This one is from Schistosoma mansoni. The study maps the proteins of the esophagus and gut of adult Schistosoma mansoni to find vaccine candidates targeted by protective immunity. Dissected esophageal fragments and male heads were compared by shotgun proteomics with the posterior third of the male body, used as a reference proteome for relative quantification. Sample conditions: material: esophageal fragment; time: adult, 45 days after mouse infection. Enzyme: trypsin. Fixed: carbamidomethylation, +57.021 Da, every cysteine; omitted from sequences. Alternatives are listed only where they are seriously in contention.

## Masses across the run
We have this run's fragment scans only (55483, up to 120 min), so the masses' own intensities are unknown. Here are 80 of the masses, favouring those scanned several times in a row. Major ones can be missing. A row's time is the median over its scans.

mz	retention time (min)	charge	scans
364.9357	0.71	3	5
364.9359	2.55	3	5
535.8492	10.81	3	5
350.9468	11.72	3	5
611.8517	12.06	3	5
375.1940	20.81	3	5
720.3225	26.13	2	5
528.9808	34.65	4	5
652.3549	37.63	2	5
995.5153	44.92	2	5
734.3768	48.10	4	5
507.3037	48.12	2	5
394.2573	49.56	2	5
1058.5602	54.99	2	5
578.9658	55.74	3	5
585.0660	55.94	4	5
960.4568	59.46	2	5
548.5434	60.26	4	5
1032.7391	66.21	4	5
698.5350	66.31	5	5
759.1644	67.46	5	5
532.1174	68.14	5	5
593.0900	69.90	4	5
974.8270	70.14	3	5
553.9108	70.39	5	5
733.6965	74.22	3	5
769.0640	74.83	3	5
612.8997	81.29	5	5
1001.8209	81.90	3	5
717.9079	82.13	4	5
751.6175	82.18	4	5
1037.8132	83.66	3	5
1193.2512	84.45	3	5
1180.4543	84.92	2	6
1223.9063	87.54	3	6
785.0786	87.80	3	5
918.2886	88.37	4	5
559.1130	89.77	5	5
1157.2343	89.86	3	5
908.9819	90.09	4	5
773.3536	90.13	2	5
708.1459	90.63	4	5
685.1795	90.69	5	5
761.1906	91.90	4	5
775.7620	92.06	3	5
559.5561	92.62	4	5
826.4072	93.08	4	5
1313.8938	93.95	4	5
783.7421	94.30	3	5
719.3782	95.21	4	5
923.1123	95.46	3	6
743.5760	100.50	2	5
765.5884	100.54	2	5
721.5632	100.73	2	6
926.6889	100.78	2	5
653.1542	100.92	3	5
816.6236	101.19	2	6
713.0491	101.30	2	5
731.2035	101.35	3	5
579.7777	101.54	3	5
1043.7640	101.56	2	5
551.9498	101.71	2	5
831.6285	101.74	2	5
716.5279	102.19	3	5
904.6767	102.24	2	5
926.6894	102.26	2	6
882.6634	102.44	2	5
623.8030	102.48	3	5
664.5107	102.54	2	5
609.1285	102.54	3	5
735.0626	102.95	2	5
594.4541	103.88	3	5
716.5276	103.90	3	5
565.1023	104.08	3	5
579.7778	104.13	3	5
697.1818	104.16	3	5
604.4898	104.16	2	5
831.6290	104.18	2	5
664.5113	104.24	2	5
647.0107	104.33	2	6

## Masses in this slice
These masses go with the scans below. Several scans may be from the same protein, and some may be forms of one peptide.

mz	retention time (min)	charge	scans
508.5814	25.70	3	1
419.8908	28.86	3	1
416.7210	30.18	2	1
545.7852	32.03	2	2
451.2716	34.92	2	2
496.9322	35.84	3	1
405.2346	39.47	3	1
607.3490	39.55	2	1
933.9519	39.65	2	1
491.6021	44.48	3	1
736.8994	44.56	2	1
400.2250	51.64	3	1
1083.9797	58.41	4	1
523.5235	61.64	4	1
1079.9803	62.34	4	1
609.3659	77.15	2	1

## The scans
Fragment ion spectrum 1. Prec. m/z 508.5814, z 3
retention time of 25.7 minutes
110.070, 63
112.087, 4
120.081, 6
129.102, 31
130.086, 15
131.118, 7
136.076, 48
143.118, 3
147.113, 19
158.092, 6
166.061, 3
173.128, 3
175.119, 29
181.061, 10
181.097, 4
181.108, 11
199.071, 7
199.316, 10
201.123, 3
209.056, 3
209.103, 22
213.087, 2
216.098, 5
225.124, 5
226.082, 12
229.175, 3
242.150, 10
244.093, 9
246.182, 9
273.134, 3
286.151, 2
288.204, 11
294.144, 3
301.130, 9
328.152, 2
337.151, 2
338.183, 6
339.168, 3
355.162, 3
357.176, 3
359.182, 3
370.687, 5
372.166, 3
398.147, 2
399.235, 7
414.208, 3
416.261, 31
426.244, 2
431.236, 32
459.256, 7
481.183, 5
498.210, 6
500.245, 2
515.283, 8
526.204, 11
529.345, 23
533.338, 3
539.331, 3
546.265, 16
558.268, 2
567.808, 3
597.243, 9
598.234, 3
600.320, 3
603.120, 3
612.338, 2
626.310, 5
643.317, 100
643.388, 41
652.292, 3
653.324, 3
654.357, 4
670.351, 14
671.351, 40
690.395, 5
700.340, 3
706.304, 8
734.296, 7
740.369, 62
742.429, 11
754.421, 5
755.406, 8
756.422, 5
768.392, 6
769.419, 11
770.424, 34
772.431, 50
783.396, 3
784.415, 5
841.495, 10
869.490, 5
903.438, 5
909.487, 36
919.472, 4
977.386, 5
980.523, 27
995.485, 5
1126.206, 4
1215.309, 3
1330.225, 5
Sequences that fit:
#1 ENYHAHENIQLR - 0.99
Protein: Spectrin beta chain (A0A3Q0KNV9)
Peaks accounted for: Imm-H (110.070), Imm-R-NH3 (112.087), Imm-Y (136.076), y1-NH3 (158.092), y1 (175.119), a2 (216.098), b2-H2O (226.082), b2 (244.093), y2 (288.204), internal ENI-H2O (339.168), internal ENI (357.176), internal YHA (372.166), y3-NH3 (399.235), y3 (416.261), b4-H2O (526.204), y4 (529.345), b5-H2O (597.243), y5 (643.388), b6-H2O (734.296), y6-H2O (754.421), y6-NH3 (755.406), y6 (772.431), y7 (909.487), b8-H2O (977.386), y8 (980.523)

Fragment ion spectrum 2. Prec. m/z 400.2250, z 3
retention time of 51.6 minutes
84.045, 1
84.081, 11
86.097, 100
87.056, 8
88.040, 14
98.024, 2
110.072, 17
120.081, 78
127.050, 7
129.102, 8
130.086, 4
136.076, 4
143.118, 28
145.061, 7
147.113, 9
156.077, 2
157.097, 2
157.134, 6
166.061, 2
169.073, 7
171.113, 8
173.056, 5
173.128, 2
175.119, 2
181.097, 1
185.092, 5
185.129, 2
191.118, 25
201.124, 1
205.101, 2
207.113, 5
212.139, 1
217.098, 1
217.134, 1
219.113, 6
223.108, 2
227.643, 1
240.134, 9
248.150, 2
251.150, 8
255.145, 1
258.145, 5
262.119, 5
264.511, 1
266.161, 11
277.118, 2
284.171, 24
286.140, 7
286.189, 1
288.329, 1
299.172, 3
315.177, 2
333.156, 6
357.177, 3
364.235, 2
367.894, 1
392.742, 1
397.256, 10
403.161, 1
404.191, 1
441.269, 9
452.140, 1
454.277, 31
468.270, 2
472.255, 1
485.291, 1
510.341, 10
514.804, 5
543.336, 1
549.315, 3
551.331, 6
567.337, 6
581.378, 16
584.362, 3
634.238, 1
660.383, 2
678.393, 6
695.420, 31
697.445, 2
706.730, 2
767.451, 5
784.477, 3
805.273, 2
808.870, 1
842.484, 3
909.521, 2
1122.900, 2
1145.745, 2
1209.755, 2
Sequences that fit:
#1 DGLAFNALIHK - 0.99
Protein: Spectrin beta chain (A0A3Q0KNV9)
Peaks accounted for: Imm-K-NH3 (84.081), Imm-L/I (86.097), Imm-N (87.056), a1 (88.040), Imm-H (110.072), Imm-F (120.081), y1-H2O (129.102), y1-NH3 (130.086), internal GL-CO (143.118), a2 (145.061), y1 (147.113), internal LA-CO (157.134), internal GL (171.113), b2 (173.056), internal LA (185.129), internal AF-CO (191.118), internal AF (219.113), internal IH (251.150), a3 (258.145), internal FN (262.119), y2-H2O (266.161), y2 (284.171), b3 (286.140), internal NAL (299.172), internal AFN (333.156), b4 (357.177), internal LIH (364.235), y3 (397.256), internal AFNA (404.191), y4 (510.341), y5 (581.378), y6-NH3 (678.393), y6 (695.420), y7 (842.484)

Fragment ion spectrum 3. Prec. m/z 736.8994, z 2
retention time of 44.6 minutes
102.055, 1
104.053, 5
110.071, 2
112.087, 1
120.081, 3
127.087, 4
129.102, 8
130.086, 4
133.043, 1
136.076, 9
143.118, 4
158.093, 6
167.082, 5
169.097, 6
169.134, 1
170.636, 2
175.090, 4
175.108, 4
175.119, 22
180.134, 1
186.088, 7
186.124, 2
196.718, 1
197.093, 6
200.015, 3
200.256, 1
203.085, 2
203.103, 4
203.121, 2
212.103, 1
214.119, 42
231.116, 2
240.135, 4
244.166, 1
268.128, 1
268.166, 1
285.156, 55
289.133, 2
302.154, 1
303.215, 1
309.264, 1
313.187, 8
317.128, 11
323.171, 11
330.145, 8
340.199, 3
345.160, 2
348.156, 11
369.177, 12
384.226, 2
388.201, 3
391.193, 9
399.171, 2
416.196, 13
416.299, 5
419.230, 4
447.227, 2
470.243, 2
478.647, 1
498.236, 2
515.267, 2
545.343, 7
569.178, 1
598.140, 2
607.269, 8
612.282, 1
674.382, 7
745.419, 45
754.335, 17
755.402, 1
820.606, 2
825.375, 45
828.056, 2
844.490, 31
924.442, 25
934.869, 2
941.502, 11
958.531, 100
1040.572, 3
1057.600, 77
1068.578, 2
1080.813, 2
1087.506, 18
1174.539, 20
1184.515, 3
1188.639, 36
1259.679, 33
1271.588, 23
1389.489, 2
Sequences that fit:
#1 VNAMVNVAEELKR - 0.99
Protein: Spectrin beta chain (A0A3Q0KNV9)
Peaks accounted for: Imm-E (102.055), Imm-M (104.053), Imm-R-NH3 (112.087), y1-NH3 (158.093), internal AM-CO (175.090), y1 (175.119), internal NA (186.088), a2 (186.124), b2-NH3 (197.093), internal AM (203.085), internal MV-CO (203.121), b2 (214.119), internal MV (231.116), b3-NH3 (268.128), b3 (285.156), internal AMV (302.154), y2 (303.215), internal VNV (313.187), internal NAM (317.128), internal MVN (345.160), internal VNVA (384.226), a4 (388.201), b4-NH3 (399.171), b4 (416.196), y3 (416.299), b5-NH3 (498.236), b5 (515.267), y4 (545.343), b6-NH3 (612.282), y5 (674.382), y6 (745.419), y7 (844.490), y8-NH3 (941.502), y8 (958.531), y9-NH3 (1040.572), y9 (1057.600), y10 (1188.639), y11 (1259.679)
Probably co-isolated: TTPSYVAFTDSER (2+, m/z 737.35): b2 (203.103), y3 (391.193), y5 (607.269), y6 (754.335), y7 (825.375), y8 (924.442), y9 (1087.506), y10 (1174.539), y11 (1271.588)

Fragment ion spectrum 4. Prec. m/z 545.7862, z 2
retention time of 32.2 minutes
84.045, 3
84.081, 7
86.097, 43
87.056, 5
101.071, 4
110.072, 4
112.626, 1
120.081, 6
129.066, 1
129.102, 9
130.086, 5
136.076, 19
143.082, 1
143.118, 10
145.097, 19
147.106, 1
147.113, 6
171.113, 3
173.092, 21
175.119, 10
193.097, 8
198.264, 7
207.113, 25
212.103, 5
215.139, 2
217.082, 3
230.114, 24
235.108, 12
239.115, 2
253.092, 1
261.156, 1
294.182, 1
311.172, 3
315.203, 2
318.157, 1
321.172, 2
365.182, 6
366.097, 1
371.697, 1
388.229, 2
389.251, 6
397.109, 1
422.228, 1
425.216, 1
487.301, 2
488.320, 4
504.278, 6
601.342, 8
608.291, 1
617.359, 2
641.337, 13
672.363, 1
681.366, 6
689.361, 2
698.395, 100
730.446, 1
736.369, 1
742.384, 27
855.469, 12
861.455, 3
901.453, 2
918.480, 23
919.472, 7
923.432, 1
Sequences that fit:
#1 TAGYPNVNVR - 0.99
Protein: Spectrin beta chain (A0A3Q0KNV9)
Peaks accounted for: Imm-N (87.056), internal AG-CO (101.071), internal AG (129.066), Imm-Y (136.076), a2 (145.097), b2 (173.092), y1 (175.119), b3-H2O (212.103), b3 (230.114), internal PNV (311.172), y3 (388.229), internal PNVN (425.216), y4 (487.301), y5 (601.342), y6-NH3 (681.366), y6 (698.395), y7 (861.455), y8-NH3 (901.453), y8 (918.480)

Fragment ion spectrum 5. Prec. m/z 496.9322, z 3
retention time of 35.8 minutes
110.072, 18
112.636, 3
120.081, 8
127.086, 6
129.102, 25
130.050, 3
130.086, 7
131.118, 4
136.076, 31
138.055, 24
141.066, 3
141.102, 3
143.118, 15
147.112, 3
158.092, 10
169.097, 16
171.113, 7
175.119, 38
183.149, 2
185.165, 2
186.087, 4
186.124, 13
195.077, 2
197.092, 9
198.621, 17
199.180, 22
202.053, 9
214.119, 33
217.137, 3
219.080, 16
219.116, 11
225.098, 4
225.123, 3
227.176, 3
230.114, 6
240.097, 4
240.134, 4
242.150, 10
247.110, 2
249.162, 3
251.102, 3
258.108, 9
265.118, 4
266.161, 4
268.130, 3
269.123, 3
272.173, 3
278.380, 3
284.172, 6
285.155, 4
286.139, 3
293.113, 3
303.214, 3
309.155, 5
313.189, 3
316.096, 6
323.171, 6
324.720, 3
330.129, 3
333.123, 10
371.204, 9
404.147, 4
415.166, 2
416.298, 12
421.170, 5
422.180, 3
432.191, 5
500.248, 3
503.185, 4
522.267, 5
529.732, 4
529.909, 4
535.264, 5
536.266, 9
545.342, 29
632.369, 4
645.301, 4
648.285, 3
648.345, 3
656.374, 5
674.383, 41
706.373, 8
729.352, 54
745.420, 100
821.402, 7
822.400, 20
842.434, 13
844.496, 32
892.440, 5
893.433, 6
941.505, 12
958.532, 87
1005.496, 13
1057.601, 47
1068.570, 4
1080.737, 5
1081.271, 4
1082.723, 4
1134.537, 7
Compared with scan 3, the neutral mass is about 15.99 Da heavier. Recurring here: that scan's y2, y3, y4, y5, y6, y7, y8 and y9. Moved by the same mass: that scan's b4 to 432.191.
Sequences that fit:
#1 VNAM[+15.9949]VNVAEELKR - 0.99
Protein: Spectrin beta chain (A0A3Q0KNV9)
Peaks accounted for: internal VA-CO (143.118), y1-NH3 (158.092), internal VA (171.113), y1 (175.119), internal NA (186.087), a2 (186.124), b2-NH3 (197.092), b2 (214.119), internal AM[+15.9949] (219.080), internal M[+15.9949]V-CO (219.116), internal M[+15.9949]V (247.110), b3-NH3 (268.130), b3 (285.155), y2 (303.214), internal VNV (313.189), internal AEE (330.129), internal NAM[+15.9949] (333.123), b4-NH3 (415.166), y3 (416.298), b4 (432.191), y4 (545.342), b6 (645.301), y5-H2O (656.374), y5 (674.383), y6 (745.420), y7 (844.496), y8-NH3 (941.505), y8 (958.532), y9 (1057.601)

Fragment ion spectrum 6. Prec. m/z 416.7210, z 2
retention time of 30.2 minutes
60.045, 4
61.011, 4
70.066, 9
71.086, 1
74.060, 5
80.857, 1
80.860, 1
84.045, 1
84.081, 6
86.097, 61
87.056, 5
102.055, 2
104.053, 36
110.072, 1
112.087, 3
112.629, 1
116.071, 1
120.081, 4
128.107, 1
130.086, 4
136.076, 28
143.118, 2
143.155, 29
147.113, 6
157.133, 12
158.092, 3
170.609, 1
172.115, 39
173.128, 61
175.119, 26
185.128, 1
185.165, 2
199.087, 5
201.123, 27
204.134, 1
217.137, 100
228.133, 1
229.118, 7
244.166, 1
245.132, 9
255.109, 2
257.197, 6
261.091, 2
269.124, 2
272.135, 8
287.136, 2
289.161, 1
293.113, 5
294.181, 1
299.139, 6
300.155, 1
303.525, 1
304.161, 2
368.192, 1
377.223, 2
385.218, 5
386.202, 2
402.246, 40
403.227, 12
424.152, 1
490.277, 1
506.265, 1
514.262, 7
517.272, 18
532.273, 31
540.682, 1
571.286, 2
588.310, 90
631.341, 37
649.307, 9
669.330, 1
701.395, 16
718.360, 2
Sequences that fit:
#1 MIADINR - 0.98
Protein: Spectrin beta chain (A0A3Q0KNV9)
Peaks accounted for: Imm-L/I (86.097), Imm-N (87.056), Imm-M (104.053), Imm-R-NH3 (112.087), internal IA-CO (157.133), y1-NH3 (158.092), y1 (175.119), internal IA (185.128), internal DI-CO (201.123), a2 (217.137), internal IN (228.133), internal DI (229.118), b2 (245.132), y2-NH3 (272.135), y2 (289.161), internal IAD (300.155), y3-NH3 (385.218), y3 (402.246), y4 (517.272), y5-NH3 (571.286), y5 (588.310), y6 (701.395)

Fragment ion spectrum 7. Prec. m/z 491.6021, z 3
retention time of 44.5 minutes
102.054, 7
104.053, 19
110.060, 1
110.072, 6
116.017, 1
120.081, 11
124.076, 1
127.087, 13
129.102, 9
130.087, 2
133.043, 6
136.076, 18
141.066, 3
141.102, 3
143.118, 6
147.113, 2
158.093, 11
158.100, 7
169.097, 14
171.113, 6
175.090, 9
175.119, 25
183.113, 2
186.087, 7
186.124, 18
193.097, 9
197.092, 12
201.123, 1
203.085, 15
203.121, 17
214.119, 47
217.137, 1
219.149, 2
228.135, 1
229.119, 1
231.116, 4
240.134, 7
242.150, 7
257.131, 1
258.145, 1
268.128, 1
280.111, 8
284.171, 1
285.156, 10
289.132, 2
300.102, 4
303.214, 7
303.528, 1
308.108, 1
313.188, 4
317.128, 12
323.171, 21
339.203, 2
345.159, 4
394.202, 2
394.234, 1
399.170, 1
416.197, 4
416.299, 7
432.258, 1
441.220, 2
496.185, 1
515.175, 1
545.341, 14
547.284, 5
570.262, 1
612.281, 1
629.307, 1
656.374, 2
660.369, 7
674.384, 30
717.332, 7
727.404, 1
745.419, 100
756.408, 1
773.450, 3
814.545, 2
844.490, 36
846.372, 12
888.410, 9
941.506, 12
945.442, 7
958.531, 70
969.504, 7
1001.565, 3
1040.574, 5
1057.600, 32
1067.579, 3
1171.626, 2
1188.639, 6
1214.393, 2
Same neutral mass as scan 3, at another charge and at about the same time. Recurring here: scan 3's y3, y4, y5, y6, y7, y8, y9 and y10.
Sequences that fit:
#1 VNAMVNVAEELKR - 0.99
Protein: Spectrin beta chain (A0A3Q0KNV9)
Peaks accounted for: Imm-E (102.054), Imm-M (104.053), internal VA-CO (143.118), y1-NH3 (158.093), internal VA (171.113), internal AM-CO (175.090), y1 (175.119), internal NA (186.087), a2 (186.124), b2-NH3 (197.092), internal AM (203.085), internal MV-CO (203.121), b2 (214.119), internal MV (231.116), b3-NH3 (268.128), b3 (285.156), y2 (303.214), internal VNV (313.188), internal NAM (317.128), internal MVN (345.159), b4-NH3 (399.170), b4 (416.197), y3 (416.299), y4 (545.341), b6-NH3 (612.281), b6 (629.307), y5-H2O (656.374), y5 (674.384), y6-H2O (727.404), y6 (745.419), y7 (844.490), y8-NH3 (941.506), y8 (958.531), y9-NH3 (1040.574), y9 (1057.600), y10 (1188.639)

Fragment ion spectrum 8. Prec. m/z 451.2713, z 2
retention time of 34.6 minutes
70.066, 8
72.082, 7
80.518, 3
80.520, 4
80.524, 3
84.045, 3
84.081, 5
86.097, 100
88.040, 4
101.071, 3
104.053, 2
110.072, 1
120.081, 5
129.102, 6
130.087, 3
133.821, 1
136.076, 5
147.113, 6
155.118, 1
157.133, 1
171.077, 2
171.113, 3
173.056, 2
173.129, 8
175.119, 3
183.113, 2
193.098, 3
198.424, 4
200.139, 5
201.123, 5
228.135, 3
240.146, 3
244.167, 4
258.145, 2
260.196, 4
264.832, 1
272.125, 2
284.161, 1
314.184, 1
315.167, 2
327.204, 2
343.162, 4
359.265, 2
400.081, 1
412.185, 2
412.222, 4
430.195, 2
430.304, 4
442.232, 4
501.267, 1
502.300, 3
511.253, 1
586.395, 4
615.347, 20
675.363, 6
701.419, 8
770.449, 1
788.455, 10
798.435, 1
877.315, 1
Sequences that fit:
#1 LSKSEPIK - 0.40
#2 anything else - 0.60
Protein: Spectrin beta chain (A0A3Q0KNV9), if the peptide is right
Peaks accounted for: Imm-P (70.066), Imm-E-H2O (84.045), Imm-K-NH3 (84.081), Imm-L/I (86.097), y1-H2O (129.102), y1-NH3 (130.087), y1 (147.113), a2 (173.129), b2-H2O (183.113), b2 (201.123), y2 (260.196), internal KSEP (442.232), y6 (701.419), y7 (788.455)

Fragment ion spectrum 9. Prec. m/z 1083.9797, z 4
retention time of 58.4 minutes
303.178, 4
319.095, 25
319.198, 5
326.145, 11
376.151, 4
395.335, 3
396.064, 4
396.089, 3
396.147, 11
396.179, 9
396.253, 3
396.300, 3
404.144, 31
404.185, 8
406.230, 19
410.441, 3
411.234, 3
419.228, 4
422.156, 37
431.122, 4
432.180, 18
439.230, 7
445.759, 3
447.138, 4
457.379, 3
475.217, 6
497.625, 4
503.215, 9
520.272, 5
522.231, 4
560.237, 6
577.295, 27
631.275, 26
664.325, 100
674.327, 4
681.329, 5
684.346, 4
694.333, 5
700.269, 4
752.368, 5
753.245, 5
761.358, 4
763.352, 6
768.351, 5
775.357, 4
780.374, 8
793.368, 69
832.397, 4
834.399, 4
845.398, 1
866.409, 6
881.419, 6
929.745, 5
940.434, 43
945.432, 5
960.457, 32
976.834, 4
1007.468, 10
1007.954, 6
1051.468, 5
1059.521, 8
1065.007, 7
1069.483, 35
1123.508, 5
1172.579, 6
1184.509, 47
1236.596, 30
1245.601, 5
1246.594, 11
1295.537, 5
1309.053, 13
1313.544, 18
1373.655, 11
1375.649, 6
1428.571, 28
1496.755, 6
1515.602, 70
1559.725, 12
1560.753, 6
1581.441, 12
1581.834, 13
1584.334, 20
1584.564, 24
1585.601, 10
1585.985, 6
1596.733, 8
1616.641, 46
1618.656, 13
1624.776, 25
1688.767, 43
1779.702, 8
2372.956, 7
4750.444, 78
Sequences that fit:
#1 [+42.0106]-M[+15.9949]EIQAIHQNLHWEPNNIQNANYTSDEDEFESGNSTAK - 0.99
Protein: Spectrin beta chain (A0A3Q0KNV9)
Peaks accounted for: b2 (319.095), y3 (319.198), internal PNN (326.145), a3 (404.185), y4 (406.230), b3 (432.180), internal PNNI (439.230), internal SDED (447.138), y5 (520.272), b4 (560.237), y6 (577.295), b5 (631.275), y7 (664.325), internal PNNIQN (681.329), b18^3 (752.368), y8-H2O (775.357), b12^2 (780.374), y8 (793.368), b7 (881.419), y9 (940.434), b16^2 (1007.468), y10-H2O (1051.468), y10 (1069.483), b9 (1123.508), y11 (1184.509), b10 (1236.596), y12-H2O (1295.537), y12 (1313.544), b11 (1373.655), y13 (1428.571), y14 (1515.602), b12 (1559.725), y15 (1616.641), b13-CH4SO (1624.776), b13 (1688.767), y16 (1779.702)
Probably co-isolated: EYEVLCDTSFSGHQGYEWVQASCGNVPK (3+, m/z 1083.14): b3 (422.156), y6 (674.327), y7 (761.358), y8 (832.397), y9 (960.457), y10 (1059.521), y11 (1245.601)

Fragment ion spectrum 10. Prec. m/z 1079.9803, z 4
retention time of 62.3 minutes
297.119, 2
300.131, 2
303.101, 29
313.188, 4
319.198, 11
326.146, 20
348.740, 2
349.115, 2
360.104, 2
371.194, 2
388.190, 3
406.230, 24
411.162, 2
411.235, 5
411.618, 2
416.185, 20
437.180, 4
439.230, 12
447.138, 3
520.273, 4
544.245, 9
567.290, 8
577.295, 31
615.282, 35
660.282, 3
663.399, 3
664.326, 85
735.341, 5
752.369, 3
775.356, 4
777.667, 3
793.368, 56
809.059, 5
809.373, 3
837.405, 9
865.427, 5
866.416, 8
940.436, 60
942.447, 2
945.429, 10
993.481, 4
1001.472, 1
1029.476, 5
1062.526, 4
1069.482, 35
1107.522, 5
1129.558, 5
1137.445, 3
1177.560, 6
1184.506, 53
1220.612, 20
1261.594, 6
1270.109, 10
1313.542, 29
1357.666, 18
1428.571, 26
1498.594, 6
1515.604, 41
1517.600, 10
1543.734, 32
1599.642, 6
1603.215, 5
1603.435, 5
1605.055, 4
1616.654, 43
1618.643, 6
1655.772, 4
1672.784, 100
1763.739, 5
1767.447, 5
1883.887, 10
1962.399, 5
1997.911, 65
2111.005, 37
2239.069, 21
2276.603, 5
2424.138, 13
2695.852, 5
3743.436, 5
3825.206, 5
Compared with scan 9, this peptide measures about 16.00 Da lighter. The peaks in common include scan 9's y8, y9, y10, y11, y12, y13, y14 and y15. Moved by the same mass: scan 9's b2 to 303.101, b3 to 416.185, b4 to 544.245, b5 to 615.282, b7 to 865.427.
Sequences that fit:
#1 [+42.0106]-MEIQAIHQNLHWEPNNIQNANYTSDEDEFESGNSTAK - 0.99
Protein: Spectrin beta chain (A0A3Q0KNV9)
Peaks accounted for: internal NAN (300.131), b2 (303.101), internal IQA (313.188), y3 (319.198), internal PNN (326.146), internal DED (360.104), internal EIQ (371.194), a3 (388.190), y4 (406.230), b3 (416.185), internal PNNI (439.230), internal SDED (447.138), y5 (520.273), b4 (544.245), internal PNNIQ (567.290), y6 (577.295), b5 (615.282), y7 (664.326), y8-H2O (775.356), y8 (793.368), b7 (865.427), y9 (940.436), b15^2 (942.447), b8 (993.481), y10 (1069.482), b9 (1107.522), y11 (1184.506), b10 (1220.612), y12 (1313.542), b11 (1357.666), y13 (1428.571), y14-NH3 (1498.594), y14 (1515.604), b12 (1543.734), y15-NH3 (1599.642), y15 (1616.654), b13-NH3 (1655.772), b13 (1672.784), b15 (1883.887), b16 (1997.911), b17 (2111.005), b18 (2239.069), b20 (2424.138)

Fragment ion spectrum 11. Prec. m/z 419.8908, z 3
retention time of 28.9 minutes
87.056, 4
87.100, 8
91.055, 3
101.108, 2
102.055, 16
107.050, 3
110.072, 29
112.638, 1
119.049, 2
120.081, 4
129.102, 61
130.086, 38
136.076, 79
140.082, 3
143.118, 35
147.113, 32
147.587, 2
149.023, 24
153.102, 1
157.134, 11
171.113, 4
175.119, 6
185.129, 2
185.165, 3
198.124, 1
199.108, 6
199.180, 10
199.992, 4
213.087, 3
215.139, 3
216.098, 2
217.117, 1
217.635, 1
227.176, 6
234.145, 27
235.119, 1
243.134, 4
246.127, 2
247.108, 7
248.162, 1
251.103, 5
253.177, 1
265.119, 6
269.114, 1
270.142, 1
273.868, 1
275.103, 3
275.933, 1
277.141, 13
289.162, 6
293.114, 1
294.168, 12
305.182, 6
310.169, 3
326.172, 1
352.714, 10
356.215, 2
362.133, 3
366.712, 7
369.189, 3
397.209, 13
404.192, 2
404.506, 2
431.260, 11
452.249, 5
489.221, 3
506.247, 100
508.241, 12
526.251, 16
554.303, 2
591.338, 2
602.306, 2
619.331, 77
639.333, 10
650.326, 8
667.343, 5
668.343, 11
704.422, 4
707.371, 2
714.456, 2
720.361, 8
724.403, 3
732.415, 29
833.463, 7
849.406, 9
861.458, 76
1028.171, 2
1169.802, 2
Sequences that fit:
#1 HRPDLIEYSK - 0.99
Protein: Spectrin beta chain (A0A3Q0KNV9)
Peaks accounted for: Imm-K (101.108), Imm-E (102.055), Imm-H (110.072), y1-H2O (129.102), y1-NH3 (130.086), Imm-Y (136.076), y1 (147.113), b2^2 (147.587), y3^2 (199.108), internal LI-CO (199.180), internal PD (213.087), internal IE-CO (215.139), y2-NH3 (217.117), internal LI (227.176), y2 (234.145), internal IE (243.134), internal YS (251.103), internal EY-CO (265.119), internal EY-H2O (275.103), b2-NH3 (277.141), internal EY (293.114), b2 (294.168), b5^2 (310.169), internal PDL (326.172), internal LIE (356.215), b6^2 (366.712), internal RPD (369.189), y3 (397.209), b4-NH3 (489.221), b4 (506.247), y4-H2O (508.241), y4 (526.251), a5 (591.338), b5-NH3 (602.306), b5 (619.331), y5 (639.333), a6 (704.422), b6 (732.415), a7 (833.463), b7 (861.458)

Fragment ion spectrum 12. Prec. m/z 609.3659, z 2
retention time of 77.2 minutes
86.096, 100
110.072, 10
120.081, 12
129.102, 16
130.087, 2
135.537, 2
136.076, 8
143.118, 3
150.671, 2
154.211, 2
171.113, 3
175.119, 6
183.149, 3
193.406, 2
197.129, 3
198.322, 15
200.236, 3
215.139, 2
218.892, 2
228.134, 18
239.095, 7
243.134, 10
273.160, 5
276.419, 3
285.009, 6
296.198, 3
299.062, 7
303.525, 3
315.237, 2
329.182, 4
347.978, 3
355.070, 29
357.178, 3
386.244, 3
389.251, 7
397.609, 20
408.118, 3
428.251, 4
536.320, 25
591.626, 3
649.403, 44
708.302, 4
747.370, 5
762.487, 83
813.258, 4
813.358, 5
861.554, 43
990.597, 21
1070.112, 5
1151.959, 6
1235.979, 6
Sequences that fit:
#1 GGLEVLLFTIR - 0.99
Protein: Spectrin beta chain (A0A3Q0KNV9)
Peaks accounted for: Imm-L/I (86.096), Imm-F (120.081), internal GL-CO (143.118), internal GL (171.113), y1 (175.119), internal TI-H2O (197.129), internal TI (215.139), b3 (228.134), internal LE (243.134), a4 (329.182), b4 (357.178), y3 (389.251), y4 (536.320), y5 (649.403), y6 (762.487), y7 (861.554), y8 (990.597)

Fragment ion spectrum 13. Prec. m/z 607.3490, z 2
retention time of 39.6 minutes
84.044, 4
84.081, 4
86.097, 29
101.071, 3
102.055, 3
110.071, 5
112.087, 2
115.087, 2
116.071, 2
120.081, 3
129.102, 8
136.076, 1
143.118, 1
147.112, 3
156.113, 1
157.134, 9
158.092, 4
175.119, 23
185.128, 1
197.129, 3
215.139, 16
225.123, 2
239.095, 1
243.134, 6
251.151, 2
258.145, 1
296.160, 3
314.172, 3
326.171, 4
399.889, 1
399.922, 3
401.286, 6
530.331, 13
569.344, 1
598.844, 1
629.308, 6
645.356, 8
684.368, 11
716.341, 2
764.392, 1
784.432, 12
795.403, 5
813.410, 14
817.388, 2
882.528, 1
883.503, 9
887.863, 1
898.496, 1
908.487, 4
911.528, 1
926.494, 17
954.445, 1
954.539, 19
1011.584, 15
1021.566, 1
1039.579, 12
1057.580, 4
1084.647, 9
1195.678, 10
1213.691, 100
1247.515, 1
Sequences that fit:
#1 ELAVRDELIR - 0.99
Protein: Spectrin beta chain (A0A3Q0KNV9)
Peaks accounted for: Imm-E-H2O (84.044), Imm-L/I (86.097), a1 (102.055), Imm-R-NH3 (112.087), internal LA-CO (157.134), y1-NH3 (158.092), y1 (175.119), internal LA (185.128), a2 (215.139), b2-H2O (225.123), b2 (243.134), b3-H2O (296.160), b3 (314.172), y3 (401.286), y4 (530.331), b5 (569.344), y5 (645.356), b6 (684.368), y6-NH3 (784.432), b7-H2O (795.403), b7 (813.410), y7-NH3 (883.503), a8 (898.496), b8-H2O (908.487), b8 (926.494), y8-NH3 (954.539), a9 (1011.584), b9-H2O (1021.566), b9 (1039.579), y9 (1084.647), precursor (1213.691)

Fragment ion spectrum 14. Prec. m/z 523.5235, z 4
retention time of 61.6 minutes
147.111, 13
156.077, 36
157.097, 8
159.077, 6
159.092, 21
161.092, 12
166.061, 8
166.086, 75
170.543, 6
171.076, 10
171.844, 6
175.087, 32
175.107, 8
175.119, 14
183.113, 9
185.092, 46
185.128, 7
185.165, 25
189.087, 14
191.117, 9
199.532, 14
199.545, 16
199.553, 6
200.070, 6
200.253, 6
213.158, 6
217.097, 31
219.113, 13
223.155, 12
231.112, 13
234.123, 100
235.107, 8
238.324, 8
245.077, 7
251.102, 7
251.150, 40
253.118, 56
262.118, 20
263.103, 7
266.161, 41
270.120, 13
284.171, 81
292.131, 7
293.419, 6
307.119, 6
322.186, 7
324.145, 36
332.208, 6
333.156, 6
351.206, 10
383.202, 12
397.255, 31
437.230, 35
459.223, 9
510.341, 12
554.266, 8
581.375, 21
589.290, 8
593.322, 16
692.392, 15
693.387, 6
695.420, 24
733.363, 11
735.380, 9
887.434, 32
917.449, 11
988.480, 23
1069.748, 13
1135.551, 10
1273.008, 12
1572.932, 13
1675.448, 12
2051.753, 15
Compared with scan 2, the neutral mass is about 892.41 Da heavier. Shared peaks include scan 2's y1, y2, y3, y4, y5 and y6.
Sequences that fit:
#1 NFTTSWRDGLAFNALIHK - 0.90
Protein: Spectrin beta chain (A0A3Q0KNV9)
Peaks accounted for: y1 (147.111), Imm-W (159.092), a2 (234.123), b2 (262.118), y2-H2O (266.161), y2 (284.171), internal AFN (333.156), y3 (397.255), y4 (510.341), y5 (581.375), y6 (695.420)

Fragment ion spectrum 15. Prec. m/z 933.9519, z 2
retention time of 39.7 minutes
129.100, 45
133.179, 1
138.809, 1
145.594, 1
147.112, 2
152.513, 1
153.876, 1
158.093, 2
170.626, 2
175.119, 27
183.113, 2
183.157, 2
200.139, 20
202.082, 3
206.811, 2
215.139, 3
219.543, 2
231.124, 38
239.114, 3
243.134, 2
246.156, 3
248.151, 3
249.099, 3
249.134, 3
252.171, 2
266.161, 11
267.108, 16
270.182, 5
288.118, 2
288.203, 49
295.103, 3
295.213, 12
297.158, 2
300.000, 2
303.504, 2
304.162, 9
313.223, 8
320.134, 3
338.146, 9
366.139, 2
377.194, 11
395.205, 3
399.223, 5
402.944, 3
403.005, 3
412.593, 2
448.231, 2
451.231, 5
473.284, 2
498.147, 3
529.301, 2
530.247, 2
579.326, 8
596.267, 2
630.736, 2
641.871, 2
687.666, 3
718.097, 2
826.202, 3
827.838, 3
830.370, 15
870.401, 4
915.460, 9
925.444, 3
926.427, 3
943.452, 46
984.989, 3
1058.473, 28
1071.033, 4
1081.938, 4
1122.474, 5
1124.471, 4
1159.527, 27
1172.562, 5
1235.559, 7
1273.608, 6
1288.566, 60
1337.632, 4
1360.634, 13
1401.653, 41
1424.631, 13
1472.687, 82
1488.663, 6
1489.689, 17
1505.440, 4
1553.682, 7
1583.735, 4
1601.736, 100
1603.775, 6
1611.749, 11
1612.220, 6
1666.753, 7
Sequences that fit:
#1 KHEAIETDIYAYEER - 0.99
Protein: Spectrin beta chain (A0A3Q0KNV9)
Peaks accounted for: y1-NH3 (158.093), y1 (175.119), internal IE-CO (215.139), internal HE-CO (239.114), internal IE (243.134), b2-H2O (248.151), internal HE-H2O (249.099), b2-NH3 (249.134), b2 (266.161), internal HE (267.108), y2 (304.162), internal HEA-H2O (320.134), internal HEA (338.146), b3-H2O (377.194), b3 (395.205), b4-H2O (448.231), internal HEAI (451.231), b5 (579.326), y4 (596.267), y6 (830.370), precursor-NH3^2 (925.444), y7-NH3 (926.427), y7 (943.452), y8 (1058.473), y9 (1159.527), y10 (1288.566), y11 (1401.653), y12 (1472.687), y13-H2O (1583.735), y13 (1601.736)
Probably co-isolated: AKLESTLDEM[+15.9949]EENLAR (2+, m/z 932.95): b2 (200.139), y2 (246.156), b3 (313.223), y4 (473.284), b5 (529.301), y9 (1122.474), y10 (1235.559)

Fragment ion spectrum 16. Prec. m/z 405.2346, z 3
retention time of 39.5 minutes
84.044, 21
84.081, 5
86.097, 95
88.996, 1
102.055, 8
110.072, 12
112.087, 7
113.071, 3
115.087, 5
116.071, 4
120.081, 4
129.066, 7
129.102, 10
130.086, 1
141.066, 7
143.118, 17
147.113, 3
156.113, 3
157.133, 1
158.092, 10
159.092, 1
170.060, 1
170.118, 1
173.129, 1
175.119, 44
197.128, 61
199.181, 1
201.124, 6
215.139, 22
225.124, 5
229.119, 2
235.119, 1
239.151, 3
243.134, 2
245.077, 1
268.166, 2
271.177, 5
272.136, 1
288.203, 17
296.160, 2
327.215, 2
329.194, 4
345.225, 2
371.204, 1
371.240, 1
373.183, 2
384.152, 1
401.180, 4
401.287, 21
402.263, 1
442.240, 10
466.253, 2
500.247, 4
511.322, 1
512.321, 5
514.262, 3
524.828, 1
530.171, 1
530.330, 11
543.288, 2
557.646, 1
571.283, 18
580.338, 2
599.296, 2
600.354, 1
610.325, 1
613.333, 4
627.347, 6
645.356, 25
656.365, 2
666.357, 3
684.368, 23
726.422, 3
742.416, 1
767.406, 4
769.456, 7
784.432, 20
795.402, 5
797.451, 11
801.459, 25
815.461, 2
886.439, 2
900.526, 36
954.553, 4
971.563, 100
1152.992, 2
The same neutral mass as scan 13, in a different charge state and at about the same time. The peaks in common include that scan's b2, b6, y1, y3, y4 and y5.
Sequences that fit:
#1 ELAVRDELIR - 0.99
Protein: Spectrin beta chain (A0A3Q0KNV9)
Peaks accounted for: Imm-E-H2O (84.044), Imm-L/I (86.097), a1 (102.055), Imm-R-NH3 (112.087), y1-NH3 (158.092), y1 (175.119), a2 (215.139), b2-H2O (225.124), b2 (243.134), internal DE (245.077), y2-NH3 (271.177), internal RD (272.136), y2 (288.203), b3-H2O (296.160), internal AVR (327.215), internal VRD (371.204), internal RDE (401.180), y3 (401.287), internal AVRD (442.240), internal VRDE (500.247), y4-H2O (512.321), internal RDEL (514.262), y4 (530.330), y5-H2O (627.347), y5 (645.356), b6-H2O (666.357), b6 (684.368), y6-NH3 (784.432), b7-H2O (795.402), y6 (801.459), y7 (900.526), y8 (971.563)

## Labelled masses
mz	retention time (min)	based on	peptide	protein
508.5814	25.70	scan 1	ENYHAHENIQLR	Spectrin beta chain (A0A3Q0KNV9)
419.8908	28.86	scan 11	HRPDLIEYSK	Spectrin beta chain (A0A3Q0KNV9)
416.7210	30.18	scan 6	MIADINR	Spectrin beta chain (A0A3Q0KNV9)
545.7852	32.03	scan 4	TAGYPNVNVR	Spectrin beta chain (A0A3Q0KNV9)
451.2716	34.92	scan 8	LSKSEPIK (only a guess)	Spectrin beta chain (A0A3Q0KNV9), if the peptide is right
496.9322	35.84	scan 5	VNAM[+15.9949]VNVAEELKR	Spectrin beta chain (A0A3Q0KNV9)
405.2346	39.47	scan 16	ELAVRDELIR	Spectrin beta chain (A0A3Q0KNV9)
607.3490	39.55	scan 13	ELAVRDELIR	Spectrin beta chain (A0A3Q0KNV9)
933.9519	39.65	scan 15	KHEAIETDIYAYEER	Spectrin beta chain (A0A3Q0KNV9)
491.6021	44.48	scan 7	VNAMVNVAEELKR	Spectrin beta chain (A0A3Q0KNV9)
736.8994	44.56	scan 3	VNAMVNVAEELKR	Spectrin beta chain (A0A3Q0KNV9)
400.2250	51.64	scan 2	DGLAFNALIHK	Spectrin beta chain (A0A3Q0KNV9)
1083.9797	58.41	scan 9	[+42.0106]-M[+15.9949]EIQAIHQNLHWEPNNIQNANYTSDEDEFESGNSTAK	Spectrin beta chain (A0A3Q0KNV9)
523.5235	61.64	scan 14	NFTTSWRDGLAFNALIHK	Spectrin beta chain (A0A3Q0KNV9)
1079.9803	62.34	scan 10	[+42.0106]-MEIQAIHQNLHWEPNNIQNANYTSDEDEFESGNSTAK	Spectrin beta chain (A0A3Q0KNV9)
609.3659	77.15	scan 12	GGLEVLLFTIR	Spectrin beta chain (A0A3Q0KNV9)

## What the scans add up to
- Scans 1, 2, 3, 4, 5, 6, 7, 9, 10, 11, 12, 13, 14, 15 and 16: 11 peptides of Spectrin beta chain (A0A3Q0KNV9). These scans cover residues 1-37, 186-223, 359-369, 387-393, 406-415 and 462-501 of its 2340 residues. Scan 8 may belong here too.